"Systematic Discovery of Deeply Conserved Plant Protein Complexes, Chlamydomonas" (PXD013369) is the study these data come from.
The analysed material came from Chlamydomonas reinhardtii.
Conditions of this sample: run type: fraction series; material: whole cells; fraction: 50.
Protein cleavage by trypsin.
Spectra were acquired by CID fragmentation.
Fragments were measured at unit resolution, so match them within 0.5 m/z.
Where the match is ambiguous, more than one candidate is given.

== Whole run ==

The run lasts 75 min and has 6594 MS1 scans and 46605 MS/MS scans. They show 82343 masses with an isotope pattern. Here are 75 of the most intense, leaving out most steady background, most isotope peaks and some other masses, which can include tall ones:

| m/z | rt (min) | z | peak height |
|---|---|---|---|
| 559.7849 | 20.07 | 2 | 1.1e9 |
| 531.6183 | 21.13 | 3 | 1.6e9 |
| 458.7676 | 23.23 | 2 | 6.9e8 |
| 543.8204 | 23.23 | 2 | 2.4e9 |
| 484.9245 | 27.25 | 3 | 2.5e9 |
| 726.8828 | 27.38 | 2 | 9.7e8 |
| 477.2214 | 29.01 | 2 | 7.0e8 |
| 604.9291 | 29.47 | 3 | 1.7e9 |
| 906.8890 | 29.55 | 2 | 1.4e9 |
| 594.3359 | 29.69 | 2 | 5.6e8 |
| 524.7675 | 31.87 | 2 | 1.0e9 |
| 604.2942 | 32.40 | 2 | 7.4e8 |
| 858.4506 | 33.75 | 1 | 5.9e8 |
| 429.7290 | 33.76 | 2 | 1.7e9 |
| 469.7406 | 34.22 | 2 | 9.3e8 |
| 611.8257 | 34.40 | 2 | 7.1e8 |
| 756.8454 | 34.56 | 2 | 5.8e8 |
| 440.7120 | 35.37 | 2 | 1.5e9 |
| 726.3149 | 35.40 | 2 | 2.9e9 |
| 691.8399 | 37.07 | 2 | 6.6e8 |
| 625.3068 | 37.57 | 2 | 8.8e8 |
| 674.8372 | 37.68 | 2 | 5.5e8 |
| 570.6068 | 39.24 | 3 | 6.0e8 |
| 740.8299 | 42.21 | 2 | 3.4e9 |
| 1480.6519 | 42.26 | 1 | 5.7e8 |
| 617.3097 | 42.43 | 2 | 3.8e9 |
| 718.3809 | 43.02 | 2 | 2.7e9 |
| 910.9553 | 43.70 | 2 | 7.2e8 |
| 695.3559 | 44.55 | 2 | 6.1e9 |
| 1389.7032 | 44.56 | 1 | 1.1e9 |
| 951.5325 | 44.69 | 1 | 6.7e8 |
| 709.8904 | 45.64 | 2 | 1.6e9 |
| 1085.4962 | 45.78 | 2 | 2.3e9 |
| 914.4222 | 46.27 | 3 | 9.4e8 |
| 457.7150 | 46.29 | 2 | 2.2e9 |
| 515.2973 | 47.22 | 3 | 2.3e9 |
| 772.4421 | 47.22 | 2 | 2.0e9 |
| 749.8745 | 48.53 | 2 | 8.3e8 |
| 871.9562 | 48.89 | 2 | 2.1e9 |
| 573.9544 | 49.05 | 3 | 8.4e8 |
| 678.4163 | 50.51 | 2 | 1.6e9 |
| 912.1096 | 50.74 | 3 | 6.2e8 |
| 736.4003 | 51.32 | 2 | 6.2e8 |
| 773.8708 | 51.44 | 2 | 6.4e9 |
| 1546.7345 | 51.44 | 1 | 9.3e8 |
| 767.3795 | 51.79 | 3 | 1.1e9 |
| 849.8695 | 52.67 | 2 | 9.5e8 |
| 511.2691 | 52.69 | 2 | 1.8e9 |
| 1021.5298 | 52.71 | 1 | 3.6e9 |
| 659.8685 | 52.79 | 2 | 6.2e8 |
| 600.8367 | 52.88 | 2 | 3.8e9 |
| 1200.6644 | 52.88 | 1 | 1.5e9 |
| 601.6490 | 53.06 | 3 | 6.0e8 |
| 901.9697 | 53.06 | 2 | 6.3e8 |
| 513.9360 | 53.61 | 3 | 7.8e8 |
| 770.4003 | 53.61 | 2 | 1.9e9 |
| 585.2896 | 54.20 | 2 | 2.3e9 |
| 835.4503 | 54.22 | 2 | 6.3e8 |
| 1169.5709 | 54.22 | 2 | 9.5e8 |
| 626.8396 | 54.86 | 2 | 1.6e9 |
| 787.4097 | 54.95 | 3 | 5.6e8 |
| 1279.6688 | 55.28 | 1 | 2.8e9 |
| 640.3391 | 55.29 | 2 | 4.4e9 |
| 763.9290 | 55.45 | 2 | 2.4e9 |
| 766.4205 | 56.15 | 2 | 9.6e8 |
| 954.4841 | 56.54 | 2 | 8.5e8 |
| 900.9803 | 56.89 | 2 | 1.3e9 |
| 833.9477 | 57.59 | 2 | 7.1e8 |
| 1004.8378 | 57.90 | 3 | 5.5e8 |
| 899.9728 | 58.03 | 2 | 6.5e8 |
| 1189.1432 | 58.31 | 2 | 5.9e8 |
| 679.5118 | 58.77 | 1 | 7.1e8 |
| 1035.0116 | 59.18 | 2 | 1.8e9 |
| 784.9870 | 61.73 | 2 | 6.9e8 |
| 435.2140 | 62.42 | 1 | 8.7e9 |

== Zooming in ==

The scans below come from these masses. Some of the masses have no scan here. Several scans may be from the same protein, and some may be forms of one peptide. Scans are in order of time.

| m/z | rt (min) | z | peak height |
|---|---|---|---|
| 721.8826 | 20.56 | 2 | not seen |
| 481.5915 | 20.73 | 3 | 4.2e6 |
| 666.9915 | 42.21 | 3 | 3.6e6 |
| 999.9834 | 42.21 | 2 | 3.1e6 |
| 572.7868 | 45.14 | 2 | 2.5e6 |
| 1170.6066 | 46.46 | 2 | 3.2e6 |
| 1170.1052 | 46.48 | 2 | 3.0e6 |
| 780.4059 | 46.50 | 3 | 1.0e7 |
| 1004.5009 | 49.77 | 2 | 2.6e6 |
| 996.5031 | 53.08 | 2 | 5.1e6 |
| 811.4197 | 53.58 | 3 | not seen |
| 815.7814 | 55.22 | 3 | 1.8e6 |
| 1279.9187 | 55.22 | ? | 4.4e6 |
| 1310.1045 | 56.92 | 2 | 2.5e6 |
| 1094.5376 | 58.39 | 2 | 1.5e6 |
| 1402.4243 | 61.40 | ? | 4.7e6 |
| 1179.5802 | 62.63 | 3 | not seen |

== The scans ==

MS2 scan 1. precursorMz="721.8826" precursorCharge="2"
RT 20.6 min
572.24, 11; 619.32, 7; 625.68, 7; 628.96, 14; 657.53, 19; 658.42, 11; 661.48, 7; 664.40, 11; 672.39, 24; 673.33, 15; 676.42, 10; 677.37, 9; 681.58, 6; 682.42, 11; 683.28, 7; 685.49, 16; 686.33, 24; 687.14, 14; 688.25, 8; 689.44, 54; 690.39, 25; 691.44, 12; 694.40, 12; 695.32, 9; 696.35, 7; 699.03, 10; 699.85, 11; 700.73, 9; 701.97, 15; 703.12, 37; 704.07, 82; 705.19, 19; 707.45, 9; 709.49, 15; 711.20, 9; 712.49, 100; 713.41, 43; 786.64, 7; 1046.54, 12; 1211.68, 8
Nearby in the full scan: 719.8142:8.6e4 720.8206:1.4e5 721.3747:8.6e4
Putative IDs:
- KPTSGEVVQLGDGR, tentative
Source protein: 20 kDa chaperonin, chloroplastic (CHLRE_12g505850v5, A8IJY7), if the peptide is right
Annotated peaks: b12 at 1211.68, b7-H2O at 681.58, b7-NH3 at 682.42, a6 at 572.24, parent-H2O++ at 712.49

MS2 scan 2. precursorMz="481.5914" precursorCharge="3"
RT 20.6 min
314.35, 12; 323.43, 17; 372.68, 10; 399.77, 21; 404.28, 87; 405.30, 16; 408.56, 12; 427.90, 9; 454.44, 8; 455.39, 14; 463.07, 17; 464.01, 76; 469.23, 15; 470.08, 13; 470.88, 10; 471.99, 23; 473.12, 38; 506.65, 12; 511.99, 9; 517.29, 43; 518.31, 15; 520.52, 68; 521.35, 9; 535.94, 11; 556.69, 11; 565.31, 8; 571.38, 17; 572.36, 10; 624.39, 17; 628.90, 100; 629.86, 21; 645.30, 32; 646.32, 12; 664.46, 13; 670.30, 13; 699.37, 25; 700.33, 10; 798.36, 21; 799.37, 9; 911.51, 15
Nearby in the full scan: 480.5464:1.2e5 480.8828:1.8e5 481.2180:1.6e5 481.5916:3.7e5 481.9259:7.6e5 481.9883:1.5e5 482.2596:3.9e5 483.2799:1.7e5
Putative IDs:
- KPTSGEVVQLGDGR, fairly confident
Source protein: 20 kDa chaperonin, chloroplastic (CHLRE_12g505850v5, A8IJY7)
Annotated peaks: y4 at 404.28, y5 +L at 517.29, y6 +Q at 645.30, y7++ +V at 372.68, b7 at 699.37, b8 +V at 798.36, b8++ at 399.77, b9++ +Q at 464.01, b10++ +L at 520.52, y4 isotope at 405.30, y5 isotope at 518.31, y6 isotope at 646.32, b7 isotope at 700.33, b8 isotope at 799.37

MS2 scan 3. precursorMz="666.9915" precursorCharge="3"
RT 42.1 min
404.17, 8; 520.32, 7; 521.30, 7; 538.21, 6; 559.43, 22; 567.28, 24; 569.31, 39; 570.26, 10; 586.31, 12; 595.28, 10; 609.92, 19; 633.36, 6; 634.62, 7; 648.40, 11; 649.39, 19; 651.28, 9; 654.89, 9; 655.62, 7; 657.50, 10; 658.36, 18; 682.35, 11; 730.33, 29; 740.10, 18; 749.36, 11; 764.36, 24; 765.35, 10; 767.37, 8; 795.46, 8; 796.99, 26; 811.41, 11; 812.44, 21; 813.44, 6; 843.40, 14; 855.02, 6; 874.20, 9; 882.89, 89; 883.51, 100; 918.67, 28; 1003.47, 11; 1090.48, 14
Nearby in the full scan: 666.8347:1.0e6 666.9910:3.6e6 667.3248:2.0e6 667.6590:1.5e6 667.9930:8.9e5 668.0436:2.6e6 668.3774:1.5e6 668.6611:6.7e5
Putative IDs:
- YAGDNMETPSGDKFVVLR, fairly confident
Source protein: 20 kDa chaperonin, chloroplastic (CHLRE_12g505850v5, A8IJY7)
Annotated peaks: y5 at 633.36, y10++ at 559.43, y11++ +T at 609.92, y13++ +ME at 740.10, y14++ +N at 796.99, y16++ +GD at 882.89, y17++ +A at 918.67, b5 at 521.30

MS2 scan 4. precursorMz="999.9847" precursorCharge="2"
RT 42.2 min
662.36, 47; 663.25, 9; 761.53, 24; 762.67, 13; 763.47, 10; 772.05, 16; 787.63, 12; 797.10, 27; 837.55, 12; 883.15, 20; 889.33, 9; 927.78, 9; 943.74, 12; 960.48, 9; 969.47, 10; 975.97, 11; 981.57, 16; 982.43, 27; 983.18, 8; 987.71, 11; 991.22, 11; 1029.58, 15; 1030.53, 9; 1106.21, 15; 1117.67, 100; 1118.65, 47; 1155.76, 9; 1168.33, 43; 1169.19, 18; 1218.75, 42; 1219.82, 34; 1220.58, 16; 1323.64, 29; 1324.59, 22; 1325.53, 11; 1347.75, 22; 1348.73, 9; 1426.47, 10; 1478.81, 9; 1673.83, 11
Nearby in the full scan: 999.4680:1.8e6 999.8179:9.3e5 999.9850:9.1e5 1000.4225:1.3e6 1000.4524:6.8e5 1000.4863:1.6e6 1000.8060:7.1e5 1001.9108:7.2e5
Putative IDs:
- YAGDNMETPSGDKFVVLR, fairly confident
Source protein: 20 kDa chaperonin, chloroplastic (CHLRE_12g505850v5, A8IJY7)
Annotated peaks: y6 at 761.53, y10 at 1117.67, y11 +T at 1218.75, y12 +E at 1347.75, y13 +M at 1478.81, y14++ +N at 797.10, y16++ +GD at 883.15, parent-H2O++ at 991.22, y6 isotope at 762.67, y10 isotope at 1118.65, y11 isotope at 1219.82, y12 isotope at 1348.73

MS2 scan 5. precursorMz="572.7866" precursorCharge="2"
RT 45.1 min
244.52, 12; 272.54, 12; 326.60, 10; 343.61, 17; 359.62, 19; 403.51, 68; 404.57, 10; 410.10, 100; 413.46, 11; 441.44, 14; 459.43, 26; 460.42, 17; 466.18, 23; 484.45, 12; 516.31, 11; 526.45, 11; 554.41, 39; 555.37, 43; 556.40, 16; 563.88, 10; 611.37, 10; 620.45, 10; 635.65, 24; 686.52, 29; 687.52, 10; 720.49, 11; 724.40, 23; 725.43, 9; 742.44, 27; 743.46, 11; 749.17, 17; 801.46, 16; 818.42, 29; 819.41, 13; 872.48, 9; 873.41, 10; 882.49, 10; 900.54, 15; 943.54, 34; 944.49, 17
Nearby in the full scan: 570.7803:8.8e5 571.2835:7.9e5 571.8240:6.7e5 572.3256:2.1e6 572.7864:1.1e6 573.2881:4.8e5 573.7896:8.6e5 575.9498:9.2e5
Putative IDs:
- EDDVIGIMPR, confident
Source protein: 20 kDa chaperonin, chloroplastic (CHLRE_12g505850v5, A8IJY7)
Annotated peaks: y3 +MPR at 403.51, y4 +I at 516.31, y6 +IG at 686.52, y8 +DV at 900.54, b4 at 459.43, b7 +IGI at 742.44, b8 +M at 873.41, b5-H2O at 554.41, b6-H2O at 611.37, b7-H2O at 724.40, parent-H2O++ at 563.88, y3 isotope at 404.57, y6 isotope at 687.52, b7-H2O isotope at 725.43, b7 isotope at 743.46

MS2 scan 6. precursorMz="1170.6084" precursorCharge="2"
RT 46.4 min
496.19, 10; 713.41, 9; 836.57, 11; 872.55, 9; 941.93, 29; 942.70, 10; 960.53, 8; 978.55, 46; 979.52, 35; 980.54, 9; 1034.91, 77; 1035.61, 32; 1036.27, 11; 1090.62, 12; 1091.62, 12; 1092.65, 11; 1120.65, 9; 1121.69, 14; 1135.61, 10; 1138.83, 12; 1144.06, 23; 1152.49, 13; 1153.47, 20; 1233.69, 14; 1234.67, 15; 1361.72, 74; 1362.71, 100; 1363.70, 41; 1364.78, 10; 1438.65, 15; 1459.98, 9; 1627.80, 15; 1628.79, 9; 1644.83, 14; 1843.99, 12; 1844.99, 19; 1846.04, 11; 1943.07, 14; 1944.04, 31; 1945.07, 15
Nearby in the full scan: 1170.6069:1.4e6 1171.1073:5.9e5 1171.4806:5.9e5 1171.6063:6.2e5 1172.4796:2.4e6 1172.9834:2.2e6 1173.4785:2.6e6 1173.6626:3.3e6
Putative IDs:
- VGDGEVRPFYLQPGQTVVYSK via the M+1 peak, tentative
- VGDGEVRPFYLQ[Deamidated]PGQTVVYSK, tentative
Source protein: 20 kDa chaperonin, chloroplastic (CHLRE_12g505850v5, A8IJY7)
Annotated peaks (first sequence): y4 at 496.19, y9 at 978.55, y18++ at 1034.91, b7 at 713.41, b11 at 1233.69, b12 +Q at 1361.72, b17 at 1843.99, b18 +V at 1943.07, y9-H2O at 960.53, b10 or y20++ at 1120.65, y9 isotope at 979.52

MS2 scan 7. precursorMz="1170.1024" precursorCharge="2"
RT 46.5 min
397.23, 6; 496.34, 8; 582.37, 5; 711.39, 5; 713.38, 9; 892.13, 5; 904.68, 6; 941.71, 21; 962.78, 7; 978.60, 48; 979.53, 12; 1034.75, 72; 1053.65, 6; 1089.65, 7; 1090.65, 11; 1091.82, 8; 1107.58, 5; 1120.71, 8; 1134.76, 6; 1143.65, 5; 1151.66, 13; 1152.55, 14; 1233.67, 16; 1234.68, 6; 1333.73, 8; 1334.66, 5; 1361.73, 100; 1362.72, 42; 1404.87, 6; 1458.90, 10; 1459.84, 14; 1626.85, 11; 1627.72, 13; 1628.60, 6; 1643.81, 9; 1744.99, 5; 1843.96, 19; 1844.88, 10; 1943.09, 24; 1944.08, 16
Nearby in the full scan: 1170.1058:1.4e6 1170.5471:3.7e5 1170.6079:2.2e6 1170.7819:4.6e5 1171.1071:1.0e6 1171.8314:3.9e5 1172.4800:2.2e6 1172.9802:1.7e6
Putative IDs:
- VGDGEVRPFYLQPGQTVVYSK, confident
Source protein: 20 kDa chaperonin, chloroplastic (CHLRE_12g505850v5, A8IJY7)
Annotated peaks: y3 +YSK at 397.23, y4 +V at 496.34, y9 at 978.60, y14 at 1626.85, y15++ +R at 892.13, y16++ +V at 941.71, y18++ +GE at 1034.75, b7 at 713.38, b11 at 1233.67, b12 +Q at 1361.73, b13 +P at 1458.90, b15 +GQ at 1643.81, b16 +T at 1744.99, b17 +V at 1843.96, b18 +V at 1943.09, b19++ +Y at 1053.65, y10-NH3 at 1089.65, a12 at 1333.73, y20++ or b10 at 1120.71, y9 isotope at 979.53, b11 isotope at 1234.68, b12 isotope at 1362.72, y14 isotope at 1627.72, b17 isotope at 1844.88, b18 isotope at 1944.08

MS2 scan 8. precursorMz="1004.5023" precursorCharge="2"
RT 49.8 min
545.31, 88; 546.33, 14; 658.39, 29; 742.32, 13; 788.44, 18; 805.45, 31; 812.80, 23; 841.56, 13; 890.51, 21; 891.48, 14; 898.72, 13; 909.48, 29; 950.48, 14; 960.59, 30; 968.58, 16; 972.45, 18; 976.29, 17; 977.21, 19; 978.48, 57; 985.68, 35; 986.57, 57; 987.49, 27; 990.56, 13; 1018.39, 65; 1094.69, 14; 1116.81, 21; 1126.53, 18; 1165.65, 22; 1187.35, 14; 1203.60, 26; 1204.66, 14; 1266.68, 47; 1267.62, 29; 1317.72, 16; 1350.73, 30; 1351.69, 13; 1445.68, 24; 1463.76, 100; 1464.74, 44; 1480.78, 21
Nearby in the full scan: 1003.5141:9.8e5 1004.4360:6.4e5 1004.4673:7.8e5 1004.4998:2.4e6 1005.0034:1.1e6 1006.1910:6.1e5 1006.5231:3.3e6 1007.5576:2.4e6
Putative IDs:
- VEEVADVTM[Oxidation]GGVFLPETAK, fairly confident
Source protein: 20 kDa chaperonin, chloroplastic (CHLRE_12g505850v5, A8IJY7)
Annotated peaks: y5 at 545.31, y6 +L at 658.39, y7 +F at 805.45, y11 at 1165.65, y12 +T at 1266.68, y14 +DV at 1480.78, y17++ +EVA at 890.51, b7 at 742.32, b9 +TM[Oxidation] at 990.56, b12 +GGV at 1203.60, b13 +F at 1350.73, b14 +L at 1463.76, y7-NH3 at 788.44, b9-H2O at 972.45, b14-H2O at 1445.68, y5 isotope at 546.33, b12 isotope at 1204.66, y12 isotope at 1267.62, b13 isotope at 1351.69, b14 isotope at 1464.74

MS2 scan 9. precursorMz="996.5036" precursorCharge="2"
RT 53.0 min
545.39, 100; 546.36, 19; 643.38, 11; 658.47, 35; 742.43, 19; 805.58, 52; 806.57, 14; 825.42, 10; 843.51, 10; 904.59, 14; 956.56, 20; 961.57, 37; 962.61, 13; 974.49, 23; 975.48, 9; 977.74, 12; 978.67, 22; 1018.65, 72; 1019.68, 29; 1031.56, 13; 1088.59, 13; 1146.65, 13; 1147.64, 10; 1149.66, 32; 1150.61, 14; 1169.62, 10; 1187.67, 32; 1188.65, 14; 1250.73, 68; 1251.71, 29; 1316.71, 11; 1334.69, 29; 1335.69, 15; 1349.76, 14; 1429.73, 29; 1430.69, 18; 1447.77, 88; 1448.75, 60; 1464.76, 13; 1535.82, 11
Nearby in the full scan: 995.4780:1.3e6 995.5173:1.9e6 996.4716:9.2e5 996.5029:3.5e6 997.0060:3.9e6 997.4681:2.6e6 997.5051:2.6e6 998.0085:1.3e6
Relative to scan 8, this peptide measures about 16.00 Da lighter. Shared peaks include that scan's b7, y5, y6 and y7. Shifted by that mass: that scan's b9 to 974.49, b12 to 1187.67, b13 to 1334.69, b14 to 1447.77, y11 to 1149.66.
Putative IDs:
- VEEVADVTMGGVFLPETAK, confident
Source protein: 20 kDa chaperonin, chloroplastic (CHLRE_12g505850v5, A8IJY7)
Annotated peaks: y5 at 545.39, y6 +L at 658.47, y7 +F at 805.58, y8 +V at 904.59, y9 +G at 961.57, y10 +G at 1018.65, y11 +M at 1149.66, y12 +T at 1250.73, y13 +V at 1349.76, y14 +D at 1464.76, y15 +A at 1535.82, b6 at 643.38, b7 +V at 742.43, b8 +T at 843.51, b9 +M at 974.49, b10 +G at 1031.56, b11 +G at 1088.59, b12 +V at 1187.67, b13 +F at 1334.69, b14 +L at 1447.77, b8-H2O at 825.42, b9-H2O at 956.56, b12-H2O at 1169.62, b13-H2O at 1316.71, b14-H2O at 1429.73, y5 isotope at 546.36, y7 isotope at 806.57, y9 isotope at 962.61, b9 isotope at 975.48, y10 isotope at 1019.68, y11 isotope at 1150.61, b12 isotope at 1188.65, y12 isotope at 1251.71, b13 isotope at 1335.69, b14-H2O isotope at 1430.69, b14 isotope at 1448.75

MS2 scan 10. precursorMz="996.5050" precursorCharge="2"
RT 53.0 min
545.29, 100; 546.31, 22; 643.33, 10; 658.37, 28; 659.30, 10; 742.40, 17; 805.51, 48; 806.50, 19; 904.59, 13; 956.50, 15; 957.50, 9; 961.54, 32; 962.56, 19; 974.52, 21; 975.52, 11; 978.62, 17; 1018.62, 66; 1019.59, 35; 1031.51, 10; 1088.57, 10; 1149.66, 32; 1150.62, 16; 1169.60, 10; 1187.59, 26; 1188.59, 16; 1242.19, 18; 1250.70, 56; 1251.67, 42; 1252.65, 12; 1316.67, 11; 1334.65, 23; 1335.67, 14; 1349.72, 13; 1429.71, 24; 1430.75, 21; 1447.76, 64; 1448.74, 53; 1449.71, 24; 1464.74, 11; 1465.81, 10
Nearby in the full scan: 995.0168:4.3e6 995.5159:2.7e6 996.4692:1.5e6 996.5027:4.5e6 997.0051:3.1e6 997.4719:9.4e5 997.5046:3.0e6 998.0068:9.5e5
Same precursor as scan 9 and at about the same time. Shared peaks include scan 9's y7, y8, y9, y10, y11, y12, y13 and y14.
Putative IDs:
- VEEVADVTMGGVFLPETAK, confident
Source protein: 20 kDa chaperonin, chloroplastic (CHLRE_12g505850v5, A8IJY7)
Annotated peaks: y5 at 545.29, y6 +L at 658.37, y7 +F at 805.51, y8 +V at 904.59, y9 +G at 961.54, y10 +G at 1018.62, y11 +M at 1149.66, y12 +T at 1250.70, y13 +V at 1349.72, y14 +D at 1464.74, b6 at 643.33, b7 +V at 742.40, b9 +TM at 974.52, b10 +G at 1031.51, b11 +G at 1088.57, b12 +V at 1187.59, b13 +F at 1334.65, b14 +L at 1447.76, b9-H2O at 956.50, b12-H2O at 1169.60, b13-H2O at 1316.67, b14-H2O at 1429.71, y5 isotope at 546.31, y6 isotope at 659.30, y7 isotope at 806.50, b9-H2O isotope at 957.50, y9 isotope at 962.56, b9 isotope at 975.52, y10 isotope at 1019.59, y11 isotope at 1150.62, b12 isotope at 1188.59, y12 isotope at 1251.67, b13 isotope at 1335.67, b14-H2O isotope at 1430.75, b14 isotope at 1448.74, y14 isotope at 1465.81

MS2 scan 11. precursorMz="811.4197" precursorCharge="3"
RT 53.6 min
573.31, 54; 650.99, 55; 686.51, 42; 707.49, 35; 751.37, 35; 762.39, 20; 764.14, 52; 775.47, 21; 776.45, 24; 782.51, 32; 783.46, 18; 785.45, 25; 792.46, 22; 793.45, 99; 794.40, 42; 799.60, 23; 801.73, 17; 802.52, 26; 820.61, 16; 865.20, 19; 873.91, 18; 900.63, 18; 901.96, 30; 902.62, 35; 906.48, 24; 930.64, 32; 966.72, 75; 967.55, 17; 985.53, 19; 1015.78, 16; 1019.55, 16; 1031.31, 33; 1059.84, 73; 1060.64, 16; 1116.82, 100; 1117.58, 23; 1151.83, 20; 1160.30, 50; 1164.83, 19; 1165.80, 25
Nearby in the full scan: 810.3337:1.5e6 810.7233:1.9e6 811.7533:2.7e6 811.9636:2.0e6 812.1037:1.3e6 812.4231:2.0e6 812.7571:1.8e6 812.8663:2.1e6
Putative IDs:
- LSNGEEYILIREDDVIGIMPR, confident
Source protein: 20 kDa chaperonin, chloroplastic (CHLRE_12g505850v5, A8IJY7)
Annotated peaks: y5 at 573.31, y6 +I at 686.51, y7 +V at 785.45, y8 +D at 900.63, y11++ +RED at 650.99, y12++ +I at 707.49, y13++ +L at 764.14, y14++ +I at 820.61, y15++ +Y at 901.96, y16++ +E at 966.72, y17++ +E at 1031.31, y18++ +G at 1059.84, y19++ +N at 1116.82, y20++ +S at 1160.30, b7 at 793.45, b8 +I at 906.48, b9 +L at 1019.55, b15++ at 873.91, b16++ +I at 930.64, b7-H2O at 775.47, b7-NH3 at 776.45, b15-H2O++ at 865.20, b18++ or y9 at 1015.78, b7 isotope at 794.40

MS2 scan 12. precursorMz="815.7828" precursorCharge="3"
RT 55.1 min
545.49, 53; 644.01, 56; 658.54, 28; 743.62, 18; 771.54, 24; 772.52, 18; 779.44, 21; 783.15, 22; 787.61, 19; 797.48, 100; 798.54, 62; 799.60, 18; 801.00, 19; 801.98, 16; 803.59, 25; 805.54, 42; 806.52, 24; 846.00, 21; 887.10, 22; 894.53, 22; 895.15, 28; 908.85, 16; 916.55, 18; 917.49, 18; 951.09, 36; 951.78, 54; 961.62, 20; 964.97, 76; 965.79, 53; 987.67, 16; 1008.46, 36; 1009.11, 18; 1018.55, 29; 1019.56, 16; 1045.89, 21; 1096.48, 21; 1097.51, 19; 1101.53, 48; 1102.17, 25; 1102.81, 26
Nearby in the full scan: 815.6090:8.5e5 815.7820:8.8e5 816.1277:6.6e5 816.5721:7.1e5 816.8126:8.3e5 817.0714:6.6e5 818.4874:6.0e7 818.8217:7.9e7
Compared with scan 10, this peptide measures about 453.33 Da heavier. The peaks in common include that scan's y5, y6, y7, y9 and y10.
Putative IDs:
- VLIKVEEVADVTMGGVFLPETAK, fairly confident
Source protein: 20 kDa chaperonin, chloroplastic (CHLRE_12g505850v5, A8IJY7)
Annotated peaks: y5 at 545.49, y6 +L at 658.54, y7 +F at 805.54, y9 +GV at 961.62, y10 +G at 1018.55, y22+++ at 783.15, b15++ at 771.54, b17++ +VF at 894.53, b18++ +L at 951.09, y7-H2O at 787.61, y7 isotope at 806.52, y10 isotope at 1019.56

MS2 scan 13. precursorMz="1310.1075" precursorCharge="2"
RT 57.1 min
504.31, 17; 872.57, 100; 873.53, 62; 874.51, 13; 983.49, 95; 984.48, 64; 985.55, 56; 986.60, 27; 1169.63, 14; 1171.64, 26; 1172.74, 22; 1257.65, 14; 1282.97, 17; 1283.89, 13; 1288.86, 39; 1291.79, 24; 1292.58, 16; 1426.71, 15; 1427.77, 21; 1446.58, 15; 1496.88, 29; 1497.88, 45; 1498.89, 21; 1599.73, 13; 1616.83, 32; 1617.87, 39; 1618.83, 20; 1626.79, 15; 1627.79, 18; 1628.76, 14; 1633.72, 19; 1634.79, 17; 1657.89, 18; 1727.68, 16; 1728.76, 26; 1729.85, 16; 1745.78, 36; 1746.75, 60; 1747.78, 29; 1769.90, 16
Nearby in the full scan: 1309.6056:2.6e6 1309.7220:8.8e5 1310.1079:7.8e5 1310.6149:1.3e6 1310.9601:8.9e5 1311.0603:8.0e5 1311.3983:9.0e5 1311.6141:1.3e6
Putative IDs:
- EAVDSQSDEC[Carbamidomethyl]PVEWLPAEAPLFK via the M+2 peak, tentative
- EAVDSQ[Deamidated]SDEC[Carbamidomethyl]PVEWLPAEAPLFK via the M+1 peak, doubtful
Source protein: Acetyl-coenzyme A synthetase (CHLRE_01g071662v5, A0A2K3E8I5), if the peptide is right
Annotated peaks (first sequence): y4 at 504.31, y8 at 872.57, y10 +WL at 1171.64, y13 +PVE at 1496.88, b13 at 1446.58, b15 +WL at 1745.78, b15-H2O at 1727.68, b15-NH3 at 1728.76, y8 isotope at 873.53, y10 isotope at 1172.74, b15-NH3 isotope at 1729.85

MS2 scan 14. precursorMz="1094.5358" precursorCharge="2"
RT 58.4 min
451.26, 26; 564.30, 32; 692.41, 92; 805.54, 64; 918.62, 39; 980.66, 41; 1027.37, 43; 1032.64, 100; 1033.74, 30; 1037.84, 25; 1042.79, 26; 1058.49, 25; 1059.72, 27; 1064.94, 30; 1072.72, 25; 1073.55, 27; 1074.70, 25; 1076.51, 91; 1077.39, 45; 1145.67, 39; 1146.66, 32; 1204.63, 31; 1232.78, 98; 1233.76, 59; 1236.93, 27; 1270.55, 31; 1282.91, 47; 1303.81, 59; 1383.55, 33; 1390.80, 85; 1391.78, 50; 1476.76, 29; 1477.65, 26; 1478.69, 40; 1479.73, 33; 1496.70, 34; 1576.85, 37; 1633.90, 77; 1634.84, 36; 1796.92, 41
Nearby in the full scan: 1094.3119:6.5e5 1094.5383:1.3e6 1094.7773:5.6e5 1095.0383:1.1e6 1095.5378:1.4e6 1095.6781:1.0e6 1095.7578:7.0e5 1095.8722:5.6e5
Putative IDs:
- NNYYGGESASLNLIQLFER, confident
Source protein: Guanosine nucleotide diphosphate dissociation inhibitor (CHLRE_09g388467v5, A8J146)
Annotated peaks: y3 +FER at 451.26, y4 +L at 564.30, y5 +Q at 692.41, y6 +I at 805.54, y7 +L at 918.62, y8 +N at 1032.64, y9 +L at 1145.67, y10 +S at 1232.78, y11 +A at 1303.81, y12 +S at 1390.80, y14 +GE at 1576.85, y15 +G at 1633.90, y16 +Y at 1796.92, y17++ +Y at 980.66, y18++ +N at 1037.84, b12 at 1270.55, b13 +L at 1383.55, b14 +I at 1496.70, b14-H2O at 1478.69, y8 isotope at 1033.74, y9 isotope at 1146.66, y10 isotope at 1233.76, y12 isotope at 1391.78, b14-H2O isotope at 1479.73, y15 isotope at 1634.84

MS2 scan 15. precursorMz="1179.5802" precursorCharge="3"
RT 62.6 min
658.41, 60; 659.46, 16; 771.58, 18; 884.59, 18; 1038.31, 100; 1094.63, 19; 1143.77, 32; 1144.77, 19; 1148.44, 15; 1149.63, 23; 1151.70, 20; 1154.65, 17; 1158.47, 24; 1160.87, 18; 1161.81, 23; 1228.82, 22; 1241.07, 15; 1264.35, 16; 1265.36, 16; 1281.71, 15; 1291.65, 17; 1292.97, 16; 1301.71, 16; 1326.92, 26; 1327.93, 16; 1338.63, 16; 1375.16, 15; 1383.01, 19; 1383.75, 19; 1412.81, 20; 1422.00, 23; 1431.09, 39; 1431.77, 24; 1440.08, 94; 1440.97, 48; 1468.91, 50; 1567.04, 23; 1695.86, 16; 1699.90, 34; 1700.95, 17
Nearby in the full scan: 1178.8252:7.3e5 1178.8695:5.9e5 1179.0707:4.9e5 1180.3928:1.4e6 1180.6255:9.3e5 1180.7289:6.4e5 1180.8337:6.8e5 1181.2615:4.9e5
Putative IDs:
- DKWLAFVSTTMETAN[Deamidated]PEAELSAGMALLGPVEEK, tentative
- DKWLAFVSTTMETANPEAELSAGMALLGPVEEK via the M+1 peak, doubtful
Source protein: Guanosine nucleotide diphosphate dissociation inhibitor (CHLRE_09g388467v5, A8J146), if the peptide is right
Annotated peaks (first sequence): y6 at 658.41, y7 +L at 771.58, y8 +L at 884.59, y11 +GMA at 1143.77, y13 +SA at 1301.71, b10 at 1149.63, b24++ at 1291.65, b26++ +AL at 1383.75, b27++ +L at 1440.08, b28++ +G at 1468.91, b30++ +PV at 1567.04, b32++ +EE at 1695.86, y6 isotope at 659.46, y11 isotope at 1144.77

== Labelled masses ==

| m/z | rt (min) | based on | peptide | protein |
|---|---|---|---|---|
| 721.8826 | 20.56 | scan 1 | KPTSGEVVQLGDGR (uncertain) | 20 kDa chaperonin, chloroplastic (A8IJY7), if the peptide is right |
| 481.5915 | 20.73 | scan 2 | KPTSGEVVQLGDGR | 20 kDa chaperonin, chloroplastic (A8IJY7) |
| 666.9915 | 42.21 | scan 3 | YAGDNMETPSGDKFVVLR | 20 kDa chaperonin, chloroplastic (A8IJY7) |
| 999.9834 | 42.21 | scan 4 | YAGDNMETPSGDKFVVLR | 20 kDa chaperonin, chloroplastic (A8IJY7) |
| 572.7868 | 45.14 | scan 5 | EDDVIGIMPR | 20 kDa chaperonin, chloroplastic (A8IJY7) |
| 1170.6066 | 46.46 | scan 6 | VGDGEVRPFYLQPGQTVVYSK via the M+1 peak (uncertain) | 20 kDa chaperonin, chloroplastic (A8IJY7) |
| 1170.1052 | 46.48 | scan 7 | VGDGEVRPFYLQPGQTVVYSK | 20 kDa chaperonin, chloroplastic (A8IJY7) |
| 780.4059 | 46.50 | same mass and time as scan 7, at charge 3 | VGDGEVRPFYLQPGQTVVYSK | 20 kDa chaperonin, chloroplastic (A8IJY7) |
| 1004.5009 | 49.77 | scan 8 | VEEVADVTM[Oxidation]GGVFLPETAK | 20 kDa chaperonin, chloroplastic (A8IJY7) |
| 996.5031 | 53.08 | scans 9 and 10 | VEEVADVTMGGVFLPETAK | 20 kDa chaperonin, chloroplastic (A8IJY7) |
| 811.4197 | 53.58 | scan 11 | LSNGEEYILIREDDVIGIMPR | 20 kDa chaperonin, chloroplastic (A8IJY7) |
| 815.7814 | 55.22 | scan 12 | VLIKVEEVADVTMGGVFLPETAK | 20 kDa chaperonin, chloroplastic (A8IJY7) |
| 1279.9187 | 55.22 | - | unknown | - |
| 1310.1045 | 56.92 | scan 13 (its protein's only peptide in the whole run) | EAVDSQSDEC[Carbamidomethyl]PVEWLPAEAPLFK via the M+2 peak (only a guess) | Acetyl-coenzyme A synthetase (A0A2K3E8I5), if the peptide is right (rests on one peptide) |
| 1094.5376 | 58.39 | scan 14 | NNYYGGESASLNLIQLFER | Guanosine nucleotide diphosphate dissociation inhibitor (A8J146) |
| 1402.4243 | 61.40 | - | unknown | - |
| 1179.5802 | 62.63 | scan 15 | DKWLAFVSTTMETAN[Deamidated]PEAELSAGMALLGPVEEK (only a guess) | Guanosine nucleotide diphosphate dissociation inhibitor (A8J146), if the peptide is right |

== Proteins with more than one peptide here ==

- Scans 2, 3, 4, 5, 6, 7, 8, 9, 10, 11 and 12: 7 peptides of 20 kDa chaperonin, chloroplastic (CHLRE_12g505850v5, A8IJY7). These scans cover residues 69-103, 113-133, 151-173 and 213-230 of its 238 residues. Scan 1 may belong here too.